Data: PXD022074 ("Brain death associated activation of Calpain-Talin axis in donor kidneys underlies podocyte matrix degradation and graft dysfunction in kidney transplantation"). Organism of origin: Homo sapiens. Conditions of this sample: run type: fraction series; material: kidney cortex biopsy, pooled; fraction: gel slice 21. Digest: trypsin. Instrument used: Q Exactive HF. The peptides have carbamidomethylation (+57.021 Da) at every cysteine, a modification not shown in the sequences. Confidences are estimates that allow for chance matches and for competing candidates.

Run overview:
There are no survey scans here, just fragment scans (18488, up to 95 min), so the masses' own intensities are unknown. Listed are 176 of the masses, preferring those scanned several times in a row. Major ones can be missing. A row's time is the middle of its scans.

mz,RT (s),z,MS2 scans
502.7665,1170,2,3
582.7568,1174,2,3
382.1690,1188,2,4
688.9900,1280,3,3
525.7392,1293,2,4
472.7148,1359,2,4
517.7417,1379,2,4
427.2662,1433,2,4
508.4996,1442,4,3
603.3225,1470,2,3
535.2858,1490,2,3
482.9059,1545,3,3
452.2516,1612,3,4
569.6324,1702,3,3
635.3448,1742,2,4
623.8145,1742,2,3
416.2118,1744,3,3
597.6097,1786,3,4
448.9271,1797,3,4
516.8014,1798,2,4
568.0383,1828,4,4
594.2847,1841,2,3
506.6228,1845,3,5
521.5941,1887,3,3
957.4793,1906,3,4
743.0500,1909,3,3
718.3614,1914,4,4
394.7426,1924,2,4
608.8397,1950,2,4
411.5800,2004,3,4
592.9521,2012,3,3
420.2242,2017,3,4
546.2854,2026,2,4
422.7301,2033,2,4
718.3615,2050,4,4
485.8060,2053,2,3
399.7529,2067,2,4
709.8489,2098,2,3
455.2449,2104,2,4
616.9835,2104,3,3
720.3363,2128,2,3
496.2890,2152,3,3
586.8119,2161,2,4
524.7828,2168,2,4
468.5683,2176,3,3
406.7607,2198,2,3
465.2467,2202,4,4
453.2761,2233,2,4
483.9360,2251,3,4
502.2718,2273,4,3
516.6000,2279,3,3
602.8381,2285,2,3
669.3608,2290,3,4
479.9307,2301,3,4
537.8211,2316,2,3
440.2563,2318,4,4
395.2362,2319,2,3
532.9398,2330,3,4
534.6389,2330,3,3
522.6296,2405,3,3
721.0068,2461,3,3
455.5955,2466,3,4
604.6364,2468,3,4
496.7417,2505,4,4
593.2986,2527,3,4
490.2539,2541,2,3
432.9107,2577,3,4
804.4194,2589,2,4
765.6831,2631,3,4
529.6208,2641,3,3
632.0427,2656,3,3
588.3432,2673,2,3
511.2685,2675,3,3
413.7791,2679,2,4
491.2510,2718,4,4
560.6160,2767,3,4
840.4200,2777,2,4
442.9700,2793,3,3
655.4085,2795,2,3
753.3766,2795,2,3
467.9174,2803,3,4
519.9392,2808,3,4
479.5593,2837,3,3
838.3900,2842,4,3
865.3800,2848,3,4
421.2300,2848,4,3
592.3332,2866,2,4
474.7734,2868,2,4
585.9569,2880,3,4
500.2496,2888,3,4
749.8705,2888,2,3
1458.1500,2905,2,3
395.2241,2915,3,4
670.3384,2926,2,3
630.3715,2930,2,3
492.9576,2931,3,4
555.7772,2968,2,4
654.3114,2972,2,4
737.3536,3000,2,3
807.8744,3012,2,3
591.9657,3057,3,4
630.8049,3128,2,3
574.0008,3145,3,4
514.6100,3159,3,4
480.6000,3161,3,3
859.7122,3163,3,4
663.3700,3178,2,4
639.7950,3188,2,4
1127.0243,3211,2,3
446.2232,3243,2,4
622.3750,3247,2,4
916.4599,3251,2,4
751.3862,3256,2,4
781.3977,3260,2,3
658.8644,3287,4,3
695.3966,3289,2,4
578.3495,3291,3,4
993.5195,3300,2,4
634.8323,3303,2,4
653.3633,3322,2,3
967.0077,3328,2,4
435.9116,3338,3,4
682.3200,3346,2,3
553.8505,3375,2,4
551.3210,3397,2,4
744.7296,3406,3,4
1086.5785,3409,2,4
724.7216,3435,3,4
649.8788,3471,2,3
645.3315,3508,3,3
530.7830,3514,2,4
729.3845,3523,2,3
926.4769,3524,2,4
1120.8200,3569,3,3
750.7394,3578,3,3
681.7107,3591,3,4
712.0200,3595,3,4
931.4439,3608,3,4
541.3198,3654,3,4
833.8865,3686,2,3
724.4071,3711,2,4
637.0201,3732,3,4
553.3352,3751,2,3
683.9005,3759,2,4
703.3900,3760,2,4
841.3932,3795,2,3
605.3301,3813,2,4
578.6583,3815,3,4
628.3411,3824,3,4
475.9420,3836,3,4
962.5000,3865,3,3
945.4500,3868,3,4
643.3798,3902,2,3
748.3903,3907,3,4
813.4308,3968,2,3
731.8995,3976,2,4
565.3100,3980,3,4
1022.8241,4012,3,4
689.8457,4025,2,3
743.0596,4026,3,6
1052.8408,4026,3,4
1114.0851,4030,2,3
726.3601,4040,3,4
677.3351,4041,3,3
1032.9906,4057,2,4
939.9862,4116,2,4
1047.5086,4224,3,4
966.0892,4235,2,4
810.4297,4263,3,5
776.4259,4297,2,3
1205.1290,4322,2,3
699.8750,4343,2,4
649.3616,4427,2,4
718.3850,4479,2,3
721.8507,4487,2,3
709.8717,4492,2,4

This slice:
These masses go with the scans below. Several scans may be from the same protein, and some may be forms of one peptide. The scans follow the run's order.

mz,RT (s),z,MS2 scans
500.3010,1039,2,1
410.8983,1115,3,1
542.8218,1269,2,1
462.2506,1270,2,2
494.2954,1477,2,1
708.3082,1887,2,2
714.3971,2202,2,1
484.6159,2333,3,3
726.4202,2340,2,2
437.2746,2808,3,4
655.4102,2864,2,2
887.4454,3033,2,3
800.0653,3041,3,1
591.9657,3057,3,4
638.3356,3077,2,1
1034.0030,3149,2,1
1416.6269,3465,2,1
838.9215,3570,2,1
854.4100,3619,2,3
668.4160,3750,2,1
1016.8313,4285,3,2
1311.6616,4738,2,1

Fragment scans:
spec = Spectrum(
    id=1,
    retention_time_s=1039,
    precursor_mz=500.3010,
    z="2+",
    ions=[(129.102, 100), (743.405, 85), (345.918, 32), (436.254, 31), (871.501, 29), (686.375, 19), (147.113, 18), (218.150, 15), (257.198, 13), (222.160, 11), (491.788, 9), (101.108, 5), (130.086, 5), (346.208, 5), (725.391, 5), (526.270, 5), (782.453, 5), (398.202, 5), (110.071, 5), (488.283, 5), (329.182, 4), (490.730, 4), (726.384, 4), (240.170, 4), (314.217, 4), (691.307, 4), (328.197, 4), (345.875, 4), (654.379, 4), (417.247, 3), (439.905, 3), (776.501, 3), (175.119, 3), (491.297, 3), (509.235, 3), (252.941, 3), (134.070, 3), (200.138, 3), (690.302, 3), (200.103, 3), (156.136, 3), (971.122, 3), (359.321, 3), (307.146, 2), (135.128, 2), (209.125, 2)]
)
Leading candidate: KKGPTAAQAK - near certain
From: Endothelial differentiation-related factor 1 (EDF1, O60869)
Interpreted peaks: a1 (101.108); y1-H2O (129.102); y1-NH3 (130.086); y1 (147.113); internal AQ (200.103); y2-H2O (200.138); y2 (218.150); b2-NH3 (240.170); b2 (257.198); b3 (314.217); y3-H2O (328.197); y3-NH3 (329.182); y3 (346.208); y4 (417.247); y9^2+ (436.254); y5 (488.283); precursor-H2O^2+ (491.297); precursor-NH3^2+ (491.788); y8-H2O (725.391); y8-NH3 (726.384); y8 (743.405); b8 (782.453); y9 (871.501)

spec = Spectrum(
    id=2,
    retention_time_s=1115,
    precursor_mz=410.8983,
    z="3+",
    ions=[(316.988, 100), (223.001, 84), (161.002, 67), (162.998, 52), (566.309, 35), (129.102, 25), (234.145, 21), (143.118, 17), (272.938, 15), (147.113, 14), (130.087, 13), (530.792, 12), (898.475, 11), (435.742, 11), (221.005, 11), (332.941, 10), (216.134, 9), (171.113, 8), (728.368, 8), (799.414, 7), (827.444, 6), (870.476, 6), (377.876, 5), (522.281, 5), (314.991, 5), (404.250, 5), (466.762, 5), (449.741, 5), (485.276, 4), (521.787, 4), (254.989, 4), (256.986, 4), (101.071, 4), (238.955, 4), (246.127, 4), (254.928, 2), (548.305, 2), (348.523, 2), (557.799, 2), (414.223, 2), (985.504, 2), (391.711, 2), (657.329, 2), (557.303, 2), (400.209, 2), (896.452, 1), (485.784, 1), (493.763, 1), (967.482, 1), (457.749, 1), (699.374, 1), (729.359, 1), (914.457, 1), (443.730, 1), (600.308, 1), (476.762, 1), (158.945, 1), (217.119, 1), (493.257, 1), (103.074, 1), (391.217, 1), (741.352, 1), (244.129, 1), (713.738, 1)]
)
Leading candidate: VAQKREDAVSK - near certain
From: Translocon-associated protein subunit gamma (SSR3, Q9UNL2)
Interpreted peaks: Imm-Q (101.071); y1-H2O (129.102); y1-NH3 (130.087); a2 (143.118); y1 (147.113); b2 (171.113); y2-H2O (216.134); y2-NH3 (217.119); y2 (234.145); y10^3+ (377.876); y4 (404.250); b7^2+ (414.223); b8^2+ (449.741); y8^2+ (466.762); y9-H2O^2+ (521.787); y9-NH3^2+ (522.281); y9^2+ (530.792); y10-H2O^2+ (557.303); y10-NH3^2+ (557.799); y10^2+ (566.309); b7 (827.444); a8 (870.476); b8 (898.475)

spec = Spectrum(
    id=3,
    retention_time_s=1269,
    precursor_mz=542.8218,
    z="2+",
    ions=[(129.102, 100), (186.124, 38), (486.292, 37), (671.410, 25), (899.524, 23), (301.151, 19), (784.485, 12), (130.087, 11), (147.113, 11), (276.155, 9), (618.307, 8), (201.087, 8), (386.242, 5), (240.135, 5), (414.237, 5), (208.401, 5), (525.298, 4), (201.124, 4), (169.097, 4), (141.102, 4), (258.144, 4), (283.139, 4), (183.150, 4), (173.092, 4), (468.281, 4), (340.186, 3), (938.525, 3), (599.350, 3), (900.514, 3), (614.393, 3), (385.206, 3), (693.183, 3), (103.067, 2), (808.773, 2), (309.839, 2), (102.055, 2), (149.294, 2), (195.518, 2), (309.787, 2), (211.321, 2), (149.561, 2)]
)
Leading candidate: GKDIGKPIEK - near certain
From: Endothelial differentiation-related factor 1 (EDF1, O60869)
Interpreted peaks: Imm-E (102.055); y1-H2O (129.102); y1-NH3 (130.087); y1 (147.113); b2-NH3 (169.097); b2 (186.124); y2-H2O (258.144); y2 (276.155); b3-H2O (283.139); b3 (301.151); internal PIE (340.186); a4 (386.242); b4 (414.237); y4-H2O (468.281); y4 (486.292); b6 (599.350); y5 (614.393); y6 (671.410); y7 (784.485); y8 (899.524); b9 (938.525)

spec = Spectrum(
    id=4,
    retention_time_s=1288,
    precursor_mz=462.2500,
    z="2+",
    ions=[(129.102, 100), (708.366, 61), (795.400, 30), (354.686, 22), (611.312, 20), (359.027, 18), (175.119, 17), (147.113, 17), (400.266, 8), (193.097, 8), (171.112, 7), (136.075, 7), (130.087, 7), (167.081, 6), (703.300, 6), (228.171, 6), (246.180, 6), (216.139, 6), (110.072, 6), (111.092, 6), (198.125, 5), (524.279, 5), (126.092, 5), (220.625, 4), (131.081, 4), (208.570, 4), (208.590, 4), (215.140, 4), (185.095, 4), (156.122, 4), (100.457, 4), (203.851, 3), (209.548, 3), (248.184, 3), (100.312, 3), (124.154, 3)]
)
Leading candidate: KSPSVYSR - near certain
From: Claudin-8 (CLDN8, P56748)
Interpreted peaks: Imm-Y (136.075); y1 (175.119); b2-H2O (198.125); y6^2+ (354.686); y4 (524.279); y5 (611.312); y6 (708.366); y7 (795.400)

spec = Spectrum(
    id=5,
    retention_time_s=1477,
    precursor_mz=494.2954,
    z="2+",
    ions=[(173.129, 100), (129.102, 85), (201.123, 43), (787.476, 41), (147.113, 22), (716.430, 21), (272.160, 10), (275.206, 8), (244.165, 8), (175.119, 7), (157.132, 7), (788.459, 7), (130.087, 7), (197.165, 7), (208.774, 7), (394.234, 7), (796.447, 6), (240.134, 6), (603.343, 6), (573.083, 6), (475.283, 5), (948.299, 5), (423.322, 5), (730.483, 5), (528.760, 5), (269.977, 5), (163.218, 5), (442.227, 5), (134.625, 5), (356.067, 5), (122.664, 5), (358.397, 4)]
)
Leading candidate: SLALQAEKK - near certain
From: Tumor necrosis factor alpha-induced protein 8-like protein 2 (TNFAIP8L2, Q6P589)
Interpreted peaks: y1-H2O (129.102); y1-NH3 (130.087); y1 (147.113); a2 (173.129); b2 (201.123); a3 (244.165); b3 (272.160); y2 (275.206); y7^2+ (394.234); internal LQAE (442.227); y4 (475.283); y5 (603.343); y6 (716.430); y7 (787.476)

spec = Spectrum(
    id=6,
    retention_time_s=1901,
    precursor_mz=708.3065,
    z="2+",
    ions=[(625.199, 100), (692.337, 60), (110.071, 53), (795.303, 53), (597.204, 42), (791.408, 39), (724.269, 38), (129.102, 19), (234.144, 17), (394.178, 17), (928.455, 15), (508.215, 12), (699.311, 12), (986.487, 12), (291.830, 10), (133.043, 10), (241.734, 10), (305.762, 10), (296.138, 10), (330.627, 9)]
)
Leading candidate: no peptide assigned

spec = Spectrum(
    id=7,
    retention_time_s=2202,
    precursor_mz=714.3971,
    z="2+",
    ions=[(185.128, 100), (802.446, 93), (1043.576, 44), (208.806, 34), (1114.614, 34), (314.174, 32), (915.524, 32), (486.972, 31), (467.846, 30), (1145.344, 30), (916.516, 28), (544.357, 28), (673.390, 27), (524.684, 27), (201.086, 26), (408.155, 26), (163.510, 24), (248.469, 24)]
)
Leading candidate: LAEAQIEELRQK - near certain
From: Diablo IAP-binding mitochondrial protein (DIABLO, Q9NR28)
Interpreted peaks: b2 (185.128); internal AE (201.086); b3 (314.174); y4 (544.357); y5 (673.390); y6 (802.446); y7 (915.524); y8 (1043.576); y9 (1114.614)

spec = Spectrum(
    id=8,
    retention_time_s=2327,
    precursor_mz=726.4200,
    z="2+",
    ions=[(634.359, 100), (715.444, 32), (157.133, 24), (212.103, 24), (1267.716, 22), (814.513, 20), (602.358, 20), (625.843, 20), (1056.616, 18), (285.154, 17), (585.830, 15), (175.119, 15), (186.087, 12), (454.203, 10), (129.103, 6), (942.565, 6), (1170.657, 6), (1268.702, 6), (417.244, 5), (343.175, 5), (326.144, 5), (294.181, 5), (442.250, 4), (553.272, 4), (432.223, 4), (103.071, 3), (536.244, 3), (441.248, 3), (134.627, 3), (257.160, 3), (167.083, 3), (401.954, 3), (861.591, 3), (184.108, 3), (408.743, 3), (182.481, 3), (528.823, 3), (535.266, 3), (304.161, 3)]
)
Leading candidate: AIPNNQVLGKIER - near certain
From: Endothelial differentiation-related factor 1 (EDF1, O60869)
Interpreted peaks: a2 (157.133); y1 (175.119); internal PN-CO (184.108); internal PN (212.103); y2 (304.161); internal PNN (326.144); y3 (417.244); internal PNNQ (454.203); internal PNNQV (553.272); y10^2+ (585.830); y5 (602.358); y11-NH3^2+ (625.843); y11^2+ (634.359); y6 (715.444); y7 (814.513); y8 (942.565); y9 (1056.616); y10 (1170.657); y11 (1267.716)

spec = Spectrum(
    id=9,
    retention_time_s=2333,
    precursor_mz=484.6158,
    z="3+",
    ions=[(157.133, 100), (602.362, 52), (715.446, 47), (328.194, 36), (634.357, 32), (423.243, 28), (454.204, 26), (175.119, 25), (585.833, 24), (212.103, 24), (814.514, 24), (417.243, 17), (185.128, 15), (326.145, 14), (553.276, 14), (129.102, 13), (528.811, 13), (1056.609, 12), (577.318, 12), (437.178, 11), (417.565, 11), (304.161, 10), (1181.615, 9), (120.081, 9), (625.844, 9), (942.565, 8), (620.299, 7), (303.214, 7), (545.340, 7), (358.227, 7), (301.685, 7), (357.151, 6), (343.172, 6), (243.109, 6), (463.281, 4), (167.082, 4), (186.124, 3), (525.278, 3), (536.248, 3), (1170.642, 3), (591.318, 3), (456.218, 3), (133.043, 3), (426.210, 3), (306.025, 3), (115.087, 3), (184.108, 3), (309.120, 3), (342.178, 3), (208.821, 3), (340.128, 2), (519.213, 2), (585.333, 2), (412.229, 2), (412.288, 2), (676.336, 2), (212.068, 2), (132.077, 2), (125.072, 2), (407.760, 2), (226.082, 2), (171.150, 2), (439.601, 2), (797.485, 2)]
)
Same neutral mass as scan 8, at another charge and at about the same time. Shared peaks include that scan's y3, y5, y6, y7, y8, y9, y10^2+ and y11^2+.
Leading candidate: AIPNNQVLGKIER - near certain
From: Endothelial differentiation-related factor 1 (EDF1, O60869)
Interpreted peaks: a2 (157.133); y1 (175.119); internal PN-CO (184.108); b2 (185.128); internal GK (186.124); internal PN (212.103); internal NQ (243.109); y5^2+ (301.685); y2 (304.161); internal PNN (326.145); internal NQV (342.178); internal NNQ (357.151); y6^2+ (358.227); y7^2+ (407.760); internal LGKI (412.288); y3 (417.243); y11^3+ (423.243); internal PNNQ (454.204); internal NNQV (456.218); y8-NH3^2+ (463.281); y9^2+ (528.811); y4 (545.340); internal PNNQV (553.276); y10-NH3^2+ (577.318); y5-NH3 (585.333); y10^2+ (585.833); y5 (602.362); y11-NH3^2+ (625.844); y11^2+ (634.357); y6 (715.446); y7-NH3 (797.485); y7 (814.514); y8 (942.565); y9 (1056.609)

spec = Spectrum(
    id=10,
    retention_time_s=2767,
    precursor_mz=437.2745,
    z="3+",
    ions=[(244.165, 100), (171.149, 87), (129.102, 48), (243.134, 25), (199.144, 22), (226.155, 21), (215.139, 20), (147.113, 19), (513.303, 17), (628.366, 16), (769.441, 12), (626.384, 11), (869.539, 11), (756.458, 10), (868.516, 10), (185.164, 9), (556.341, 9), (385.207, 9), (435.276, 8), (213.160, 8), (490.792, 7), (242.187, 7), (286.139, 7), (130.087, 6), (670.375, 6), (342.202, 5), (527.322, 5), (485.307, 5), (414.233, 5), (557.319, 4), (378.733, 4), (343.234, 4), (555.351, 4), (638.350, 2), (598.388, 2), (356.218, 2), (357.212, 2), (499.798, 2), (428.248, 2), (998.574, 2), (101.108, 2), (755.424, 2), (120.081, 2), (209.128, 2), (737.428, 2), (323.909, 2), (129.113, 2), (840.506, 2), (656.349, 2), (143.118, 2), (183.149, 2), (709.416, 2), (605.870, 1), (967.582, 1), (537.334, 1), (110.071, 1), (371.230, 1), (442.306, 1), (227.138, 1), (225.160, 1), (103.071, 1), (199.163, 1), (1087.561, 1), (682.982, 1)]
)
Leading candidate: VVLELKADVVPK - near certain
From: Peptidyl-prolyl cis-trans isomerase F, mitochondrial (PPIF, P30405)
Interpreted peaks: Imm-K (101.108); y1-H2O (129.102); y1-NH3 (130.087); y1 (147.113); a2 (171.149); internal VL-CO (185.164); b2 (199.144); internal VL (213.160); internal LE-CO (215.139); y2-H2O (226.155); y2-NH3 (227.138); internal LK (242.187); internal LE (243.134); y2 (244.165); internal ADV (286.139); internal VLE (342.202); y3 (343.234); internal LEL (356.218); y10^3+ (371.230); y7^2+ (378.733); internal ADVV (385.207); internal KADV (414.233); internal LKAD (428.248); y8^2+ (435.276); y4 (442.306); y9-H2O^2+ (490.792); y9^2+ (499.798); y10^2+ (556.341); y11^2+ (605.870); y6 (628.366); y7 (756.458); b8 (868.516); y8 (869.539); b9 (967.582)

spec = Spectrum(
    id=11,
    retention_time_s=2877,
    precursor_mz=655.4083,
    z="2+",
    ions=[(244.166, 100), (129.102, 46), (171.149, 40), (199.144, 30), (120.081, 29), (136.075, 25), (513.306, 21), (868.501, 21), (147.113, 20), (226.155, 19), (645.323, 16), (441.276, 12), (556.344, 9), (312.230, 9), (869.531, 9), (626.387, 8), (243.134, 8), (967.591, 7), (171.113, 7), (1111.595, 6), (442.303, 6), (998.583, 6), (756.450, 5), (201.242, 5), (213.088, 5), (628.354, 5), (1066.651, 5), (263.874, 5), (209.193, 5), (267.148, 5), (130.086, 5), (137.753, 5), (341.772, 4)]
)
The same neutral mass as scan 10, in a different charge state, but 2 min later. The peaks in common include scan 10's b9, y1, y2, y4, y6, y7, y8 and y10^2+.
Leading candidate: VVLELKADVVPK - near certain
From: Peptidyl-prolyl cis-trans isomerase F, mitochondrial (PPIF, P30405)
Interpreted peaks: y1-H2O (129.102); y1-NH3 (130.086); y1 (147.113); a2 (171.149); b2 (199.144); y2-H2O (226.155); internal LE (243.134); y2 (244.166); b3 (312.230); b4 (441.276); y4 (442.303); y10^2+ (556.344); y6 (628.354); y7 (756.450); b8 (868.501); y8 (869.531); b9 (967.591); y9 (998.583); b10 (1066.651)

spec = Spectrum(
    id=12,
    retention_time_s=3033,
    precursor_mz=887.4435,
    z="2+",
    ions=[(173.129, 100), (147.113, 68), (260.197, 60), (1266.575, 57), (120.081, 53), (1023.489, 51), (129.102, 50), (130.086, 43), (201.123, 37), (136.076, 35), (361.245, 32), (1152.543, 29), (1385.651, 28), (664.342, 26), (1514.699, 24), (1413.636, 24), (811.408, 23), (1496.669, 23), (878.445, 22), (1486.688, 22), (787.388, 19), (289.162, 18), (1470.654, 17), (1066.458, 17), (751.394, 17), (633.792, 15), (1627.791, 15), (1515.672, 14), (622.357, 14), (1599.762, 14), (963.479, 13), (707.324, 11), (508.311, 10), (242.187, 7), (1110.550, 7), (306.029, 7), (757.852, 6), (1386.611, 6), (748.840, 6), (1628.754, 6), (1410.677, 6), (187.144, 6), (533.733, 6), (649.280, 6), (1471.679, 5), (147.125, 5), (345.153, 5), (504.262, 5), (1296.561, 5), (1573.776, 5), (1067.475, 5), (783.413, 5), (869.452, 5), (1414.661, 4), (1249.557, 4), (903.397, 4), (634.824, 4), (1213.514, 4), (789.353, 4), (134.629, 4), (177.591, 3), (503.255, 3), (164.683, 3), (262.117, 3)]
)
Leading candidate: SIYGSRFPDENFTLK - near certain
From: Peptidyl-prolyl cis-trans isomerase F, mitochondrial (PPIF, P30405)
Interpreted peaks: Imm-F (120.081); y1-H2O (129.102); y1-NH3 (130.086); Imm-Y (136.076); y1 (147.113); a2 (173.129); b2 (201.123); y2-H2O (242.187); y2 (260.197); internal NF (262.117); y3 (361.245); y4 (508.311); y5 (622.357); b11^2+ (633.792); b6 (664.342); b12^2+ (707.324); b13-H2O^2+ (748.840); y6 (751.394); b13^2+ (757.852); a7 (783.413); y13^2+ (787.388); b7 (811.408); precursor-H2O^2+ (878.445); y8 (963.479); b9 (1023.489); y9 (1110.550); b10 (1152.543); b11-NH3 (1249.557); b11 (1266.575); a12 (1385.651); b12 (1413.636); a13 (1486.688); b13-H2O (1496.669); b13 (1514.699); y13 (1573.776); b14 (1627.791)

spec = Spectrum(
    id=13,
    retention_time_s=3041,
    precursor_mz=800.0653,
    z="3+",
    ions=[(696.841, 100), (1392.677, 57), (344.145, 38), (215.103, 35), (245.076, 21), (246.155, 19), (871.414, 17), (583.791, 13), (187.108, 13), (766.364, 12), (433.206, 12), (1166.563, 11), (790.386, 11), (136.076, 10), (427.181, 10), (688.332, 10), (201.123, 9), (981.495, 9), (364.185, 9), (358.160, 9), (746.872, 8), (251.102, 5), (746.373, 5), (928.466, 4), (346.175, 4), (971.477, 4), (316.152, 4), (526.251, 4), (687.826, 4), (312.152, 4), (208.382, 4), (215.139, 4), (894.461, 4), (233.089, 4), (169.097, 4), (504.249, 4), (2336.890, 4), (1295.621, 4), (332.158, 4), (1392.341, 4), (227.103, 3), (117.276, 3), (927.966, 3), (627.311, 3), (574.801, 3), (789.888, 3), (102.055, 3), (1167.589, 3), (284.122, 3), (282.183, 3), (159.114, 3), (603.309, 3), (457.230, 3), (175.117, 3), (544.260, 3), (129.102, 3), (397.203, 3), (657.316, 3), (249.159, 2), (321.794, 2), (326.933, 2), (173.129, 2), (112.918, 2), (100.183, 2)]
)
Leading candidate: VDELSLYSVPEGQSKYVEEAR - near certain
From: MICOS complex subunit MIC26 (APOO, Q9BUR5)
Interpreted peaks: Imm-E (102.055); Imm-Y (136.076); internal LS-CO (173.129); y1 (175.117); a2 (187.108); internal LS (201.123); b2 (215.103); internal PE (227.103); internal YS-H2O (233.089); internal DE (245.076); y2 (246.155); internal YS (251.102); internal PEG (284.122); a3 (316.152); b3 (344.145); internal SLY-H2O (346.175); internal DEL (358.160); internal SLY (364.185); b4 (457.230); y4 (504.249); b5-H2O (526.251); b5 (544.260); y10^2+ (583.791); y5 (603.309); internal PEGQSK (627.311); y12-H2O^2+ (687.826); y12-NH3^2+ (688.332); y12^2+ (696.841); y13^2+ (746.373); y13^2+ iso1 (746.872); y6 (766.364); y14^2+ (789.888); y15^2+ (871.414); y7 (894.461); y16^2+ (927.966); y16^2+ iso1 (928.466); y17^2+ (971.477); y8 (981.495); y10 (1166.563); y11 (1295.621); y12 (1392.677)

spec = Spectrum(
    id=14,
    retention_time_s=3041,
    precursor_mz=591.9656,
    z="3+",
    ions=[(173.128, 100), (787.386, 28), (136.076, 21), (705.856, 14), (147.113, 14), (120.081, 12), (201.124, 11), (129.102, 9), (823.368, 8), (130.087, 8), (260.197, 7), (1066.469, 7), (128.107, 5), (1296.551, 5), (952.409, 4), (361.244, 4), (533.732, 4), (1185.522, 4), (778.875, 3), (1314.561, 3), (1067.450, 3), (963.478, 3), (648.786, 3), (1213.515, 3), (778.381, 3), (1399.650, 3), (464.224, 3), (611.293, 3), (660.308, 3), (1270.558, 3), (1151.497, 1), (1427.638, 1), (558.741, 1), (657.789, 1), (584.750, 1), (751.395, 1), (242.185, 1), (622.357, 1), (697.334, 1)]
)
Same neutral mass as scan 12, at another charge and at about the same time. Recurring here: scan 12's b2, y1, y2, y3, y5, y6, y8 and y13^2+.
Leading candidate: SIYGSRFPDENFTLK - near certain
From: Peptidyl-prolyl cis-trans isomerase F, mitochondrial (PPIF, P30405)
Interpreted peaks: Imm-F (120.081); y1-H2O (129.102); y1-NH3 (130.087); Imm-Y (136.076); y1 (147.113); a2 (173.128); b2 (201.124); y2-H2O (242.185); y2 (260.197); y3 (361.244); internal YGSR (464.224); y5 (622.357); y12-NH3^2+ (697.334); y12^2+ (705.856); y6 (751.395); y13-H2O^2+ (778.381); y13-NH3^2+ (778.875); y13^2+ (787.386); y8 (963.478)

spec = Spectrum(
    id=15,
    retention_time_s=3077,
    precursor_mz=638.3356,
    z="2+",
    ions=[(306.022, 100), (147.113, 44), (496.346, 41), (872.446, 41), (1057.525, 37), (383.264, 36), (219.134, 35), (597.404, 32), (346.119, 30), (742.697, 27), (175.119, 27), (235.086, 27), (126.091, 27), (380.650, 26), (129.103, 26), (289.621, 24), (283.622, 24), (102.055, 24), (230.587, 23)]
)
Leading candidate: (+42.01)-KIVITDCGQLS - likely
From: Peptidyl-prolyl cis-trans isomerase F, mitochondrial (PPIF, P30405), if the peptide is right
Interpreted peaks: y2 (219.134); b3 (383.264); b4 (496.346); b5 (597.404); b7 (872.446); b9 (1057.525)

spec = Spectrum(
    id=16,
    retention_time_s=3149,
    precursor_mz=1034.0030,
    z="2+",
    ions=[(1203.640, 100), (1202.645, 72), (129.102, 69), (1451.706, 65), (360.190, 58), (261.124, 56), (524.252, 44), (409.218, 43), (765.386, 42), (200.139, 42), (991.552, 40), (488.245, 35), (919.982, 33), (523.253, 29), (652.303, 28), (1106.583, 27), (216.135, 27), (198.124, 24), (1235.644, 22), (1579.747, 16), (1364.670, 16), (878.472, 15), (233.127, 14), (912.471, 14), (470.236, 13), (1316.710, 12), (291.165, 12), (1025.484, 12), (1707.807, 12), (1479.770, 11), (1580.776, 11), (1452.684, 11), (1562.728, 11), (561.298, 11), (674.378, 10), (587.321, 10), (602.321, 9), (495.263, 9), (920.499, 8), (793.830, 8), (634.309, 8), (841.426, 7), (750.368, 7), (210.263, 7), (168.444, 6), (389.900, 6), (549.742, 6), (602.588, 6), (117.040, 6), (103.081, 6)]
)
Leading candidate: GSSKQQSEEDLLLQDFSR - near certain
From: Translocon-associated protein subunit gamma (SSR3, Q9UNL2)
Interpreted peaks: internal SK-H2O (198.124); internal SK (216.135); b4 (360.190); y3 (409.218); b5-H2O (470.236); b5 (488.245); y4 (524.252); y5 (652.303); y6 (765.386); y7 (878.472); y8 (991.552); precursor-NH3^2+ (1025.484); y9 (1106.583); y10 (1235.644); y11 (1364.670); y12 (1451.706); y13-NH3 (1562.728); y13 (1579.747); y14 (1707.807)

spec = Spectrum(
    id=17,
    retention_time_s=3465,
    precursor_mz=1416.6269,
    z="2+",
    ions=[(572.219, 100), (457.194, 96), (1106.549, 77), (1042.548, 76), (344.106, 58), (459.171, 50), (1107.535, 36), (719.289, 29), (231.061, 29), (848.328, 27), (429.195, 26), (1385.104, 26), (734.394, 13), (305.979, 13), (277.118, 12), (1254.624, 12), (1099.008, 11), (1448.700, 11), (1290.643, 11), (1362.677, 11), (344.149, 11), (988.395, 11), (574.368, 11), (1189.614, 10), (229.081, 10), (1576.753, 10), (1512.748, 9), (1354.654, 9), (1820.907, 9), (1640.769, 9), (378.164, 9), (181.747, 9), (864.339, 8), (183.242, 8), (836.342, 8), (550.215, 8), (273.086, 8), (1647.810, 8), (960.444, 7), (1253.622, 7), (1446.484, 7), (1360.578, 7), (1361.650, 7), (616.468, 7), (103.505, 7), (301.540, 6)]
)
Leading candidate: (+42.01)-ADDLDFETGDAGASATFPM(+15.99)QCSALRK - near certain
From: Eukaryotic translation initiation factor 5A-1 (EIF5A, P63241) (or a close relative)
Interpreted peaks: b2 (229.081); internal DD (231.061); internal FE (277.118); b3 (344.106); internal FET (378.164); a4 (429.195); b4 (457.194); internal DDLD (459.171); b5 (572.219); y5 (574.368); b6 (719.289); y6 (734.394); b7 (848.328); b9-H2O (988.395); y9-CH4SO (1042.548); y9 (1106.549); y10-CH4SO (1189.614); y10 (1253.622); y11 (1354.654); y13 (1512.748); y15 (1640.769)

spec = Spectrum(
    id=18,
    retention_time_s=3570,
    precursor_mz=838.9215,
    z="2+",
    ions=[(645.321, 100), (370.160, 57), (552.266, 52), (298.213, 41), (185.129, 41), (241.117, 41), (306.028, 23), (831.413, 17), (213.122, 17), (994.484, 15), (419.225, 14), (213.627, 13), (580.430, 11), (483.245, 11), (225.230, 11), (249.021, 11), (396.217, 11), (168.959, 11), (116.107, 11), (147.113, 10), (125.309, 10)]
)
Leading candidate: (+26.02)-VDELSLYSVPEGQSK - very likely
From: MICOS complex subunit MIC26 (APOO, Q9BUR5)
Interpreted peaks: y1 (147.113); a2 (213.122); b2 (241.117); b3 (370.160); y4 (419.225); b4 (483.245); b5-H2O (552.266); y6 (645.321); y8 (831.413); y9 (994.484)

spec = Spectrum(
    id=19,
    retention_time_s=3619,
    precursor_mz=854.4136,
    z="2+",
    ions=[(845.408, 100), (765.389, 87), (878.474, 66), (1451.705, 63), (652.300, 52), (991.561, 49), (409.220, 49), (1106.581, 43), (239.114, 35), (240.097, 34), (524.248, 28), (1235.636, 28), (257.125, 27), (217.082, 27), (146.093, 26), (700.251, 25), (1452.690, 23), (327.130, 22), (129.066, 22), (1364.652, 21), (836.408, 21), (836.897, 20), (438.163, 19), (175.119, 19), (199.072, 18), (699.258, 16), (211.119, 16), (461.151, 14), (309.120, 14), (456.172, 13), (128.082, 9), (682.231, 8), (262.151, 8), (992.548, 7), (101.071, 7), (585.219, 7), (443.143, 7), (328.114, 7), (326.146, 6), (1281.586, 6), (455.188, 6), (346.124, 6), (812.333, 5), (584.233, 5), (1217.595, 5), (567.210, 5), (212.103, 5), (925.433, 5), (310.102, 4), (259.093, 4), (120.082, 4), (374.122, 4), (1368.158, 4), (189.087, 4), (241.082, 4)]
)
Compared with scan 16, the neutral mass is about 359.18 Da lighter. The peaks in common include scan 16's y4, y5, y6, y7, y8, y9, y10 and y12.
Leading candidate: QQSEEDLLLQDFSR - near certain
From: Translocon-associated protein subunit gamma (SSR3, Q9UNL2)
Interpreted peaks: a1 (101.071); Imm-F (120.082); y1 (175.119); internal SE-CO (189.087); internal SE-H2O (199.072); internal SE (217.082); b2-H2O (239.114); b2-NH3 (240.097); internal EE-H2O (241.082); b2 (257.125); internal EE (259.093); y2 (262.151); b3-H2O (326.146); b3-NH3 (327.130); internal SEE-H2O (328.114); internal SEE (346.124); internal EED (374.122); y3 (409.220); b4-H2O (455.188); b4-NH3 (456.172); internal SEED (461.151); y4 (524.248); b5-H2O (584.233); b5-NH3 (585.219); y5 (652.300); b6-H2O (699.258); b6-NH3 (700.251); y6 (765.389); precursor-H2O^2+ (845.408); y7 (878.474); b8-H2O (925.433); y8 (991.561); y9 (1106.581); y10 (1235.636); b11-H2O (1281.586); y12 (1451.705)

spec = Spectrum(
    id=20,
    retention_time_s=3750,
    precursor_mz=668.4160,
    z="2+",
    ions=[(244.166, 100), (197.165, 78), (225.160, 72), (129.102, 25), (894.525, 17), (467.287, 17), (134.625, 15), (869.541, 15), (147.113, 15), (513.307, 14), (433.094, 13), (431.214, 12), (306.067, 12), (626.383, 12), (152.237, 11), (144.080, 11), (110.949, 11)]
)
Leading candidate: (+26.02)-VVLELKADVVPK - toss-up
From: Peptidyl-prolyl cis-trans isomerase F, mitochondrial (PPIF, P30405), if the peptide is right
Interpreted peaks: y1-H2O (129.102); y1 (147.113); a2 (197.165); b2 (225.160); y2 (244.166); b4 (467.287); y8 (869.541); b8 (894.525)

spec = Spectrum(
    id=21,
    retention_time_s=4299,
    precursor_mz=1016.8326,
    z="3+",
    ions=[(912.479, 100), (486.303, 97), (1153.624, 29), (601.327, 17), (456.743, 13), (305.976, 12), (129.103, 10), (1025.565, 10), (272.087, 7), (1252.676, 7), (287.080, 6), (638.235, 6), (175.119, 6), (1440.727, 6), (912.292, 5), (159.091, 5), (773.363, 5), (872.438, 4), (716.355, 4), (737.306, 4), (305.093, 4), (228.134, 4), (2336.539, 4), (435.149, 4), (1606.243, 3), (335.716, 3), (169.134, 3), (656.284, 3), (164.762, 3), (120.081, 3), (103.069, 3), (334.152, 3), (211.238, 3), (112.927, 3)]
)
Leading candidate: GSCFWVAESEEKVVGMVGALPVDDPTLR - very likely
From: N-acetyltransferase 8 (NAT8, Q9UHE5)
Interpreted peaks: Imm-F (120.081); Imm-W (159.091); y1 (175.119); internal VGA (228.134); b3-H2O (287.080); b3 (305.093); internal FW (334.152); y8^2+ (456.743); y4 (486.303); y5 (601.327); b5 (638.235); y6 (716.355); b6 (737.306); y8 (912.479); y9 (1025.565); y11 (1153.624); y12 (1252.676); y14 (1440.727)

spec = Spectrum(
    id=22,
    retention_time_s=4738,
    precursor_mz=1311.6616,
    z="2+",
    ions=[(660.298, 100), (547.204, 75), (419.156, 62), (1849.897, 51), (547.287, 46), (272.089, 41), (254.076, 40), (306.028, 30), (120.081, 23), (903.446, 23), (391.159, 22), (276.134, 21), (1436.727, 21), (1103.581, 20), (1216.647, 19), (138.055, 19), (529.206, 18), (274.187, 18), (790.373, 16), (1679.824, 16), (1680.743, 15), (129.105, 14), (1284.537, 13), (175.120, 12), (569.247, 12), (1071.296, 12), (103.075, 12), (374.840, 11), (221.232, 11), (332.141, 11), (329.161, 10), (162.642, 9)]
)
Leading candidate: (+42.01)-NDFQLIGIQDGYLSLLQDSGEVR - very likely
From: Eukaryotic translation initiation factor 5A-1 (EIF5A, P63241)
Interpreted peaks: Imm-F (120.081); y1 (175.120); b2-H2O (254.076); b2 (272.089); y2 (274.187); internal FQ (276.134); a3 (391.159); b3 (419.156); b4-H2O (529.206); b4 (547.204); y5 (547.287); b5 (660.298); y7 (790.373); y8 (903.446); y10 (1103.581); y11 (1216.647); y13 (1436.727); y15 (1679.824); y17 (1849.897)

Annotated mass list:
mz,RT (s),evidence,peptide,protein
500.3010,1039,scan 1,KKGPTAAQAK,EDF1
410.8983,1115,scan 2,VAQKREDAVSK,SSR3
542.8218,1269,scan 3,GKDIGKPIEK,EDF1
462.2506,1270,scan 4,KSPSVYSR,CLDN8
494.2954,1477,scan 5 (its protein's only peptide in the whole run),SLALQAEKK,TNFAIP8L2 (rests on one peptide)
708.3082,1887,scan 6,unknown,-
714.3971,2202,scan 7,LAEAQIEELRQK,DIABLO
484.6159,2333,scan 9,AIPNNQVLGKIER,EDF1
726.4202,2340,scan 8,AIPNNQVLGKIER,EDF1
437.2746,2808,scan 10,VVLELKADVVPK,PPIF
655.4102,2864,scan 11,VVLELKADVVPK,PPIF
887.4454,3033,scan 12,SIYGSRFPDENFTLK,PPIF
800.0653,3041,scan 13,VDELSLYSVPEGQSKYVEEAR,APOO
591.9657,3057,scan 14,SIYGSRFPDENFTLK,PPIF
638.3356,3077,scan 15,(+42.01)-KIVITDCGQLS (uncertain),"PPIF, if the peptide is right"
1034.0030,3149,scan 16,GSSKQQSEEDLLLQDFSR,SSR3
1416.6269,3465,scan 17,(+42.01)-ADDLDFETGDAGASATFPM(+15.99)QCSALRK,EIF5A (or a close relative)
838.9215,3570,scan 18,(+26.02)-VDELSLYSVPEGQSK,APOO
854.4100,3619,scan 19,QQSEEDLLLQDFSR,SSR3
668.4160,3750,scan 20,(+26.02)-VVLELKADVVPK (only a guess),"PPIF, if the peptide is right"
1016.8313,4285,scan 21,GSCFWVAESEEKVVGMVGALPVDDPTLR,NAT8
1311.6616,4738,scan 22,(+42.01)-NDFQLIGIQDGYLSLLQDSGEVR,EIF5A

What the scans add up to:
- Scans 1, 3, 8 and 9: 3 peptides of Endothelial differentiation-related factor 1 (EDF1, O60869). These scans cover residues 14-23, 114-126 and 134-143 of its 148 residues.
- Scans 2, 16 and 19: 3 peptides of Translocon-associated protein subunit gamma (SSR3, Q9UNL2). These scans cover residues 5-22 and 88-98 of its 185 residues.
- Scans 10, 11, 12 and 14: 2 peptides of Peptidyl-prolyl cis-trans isomerase F, mitochondrial (PPIF, P30405). These scans cover residues 62-73 and 119-133 of its 207 residues. Scans 15 and 20 may belong here too.
- Scans 13 and 18: 2 peptides of MICOS complex subunit MIC26 (APOO, Q9BUR5). These scans cover residues 37-57 of its 198 residues.
- Scans 17 and 22: 2 peptides of Eukaryotic translation initiation factor 5A-1 (EIF5A, P63241). These scans cover residues 2-27 and 87-109 of its 154 residues. 1 of the peptides could also come from a close relative.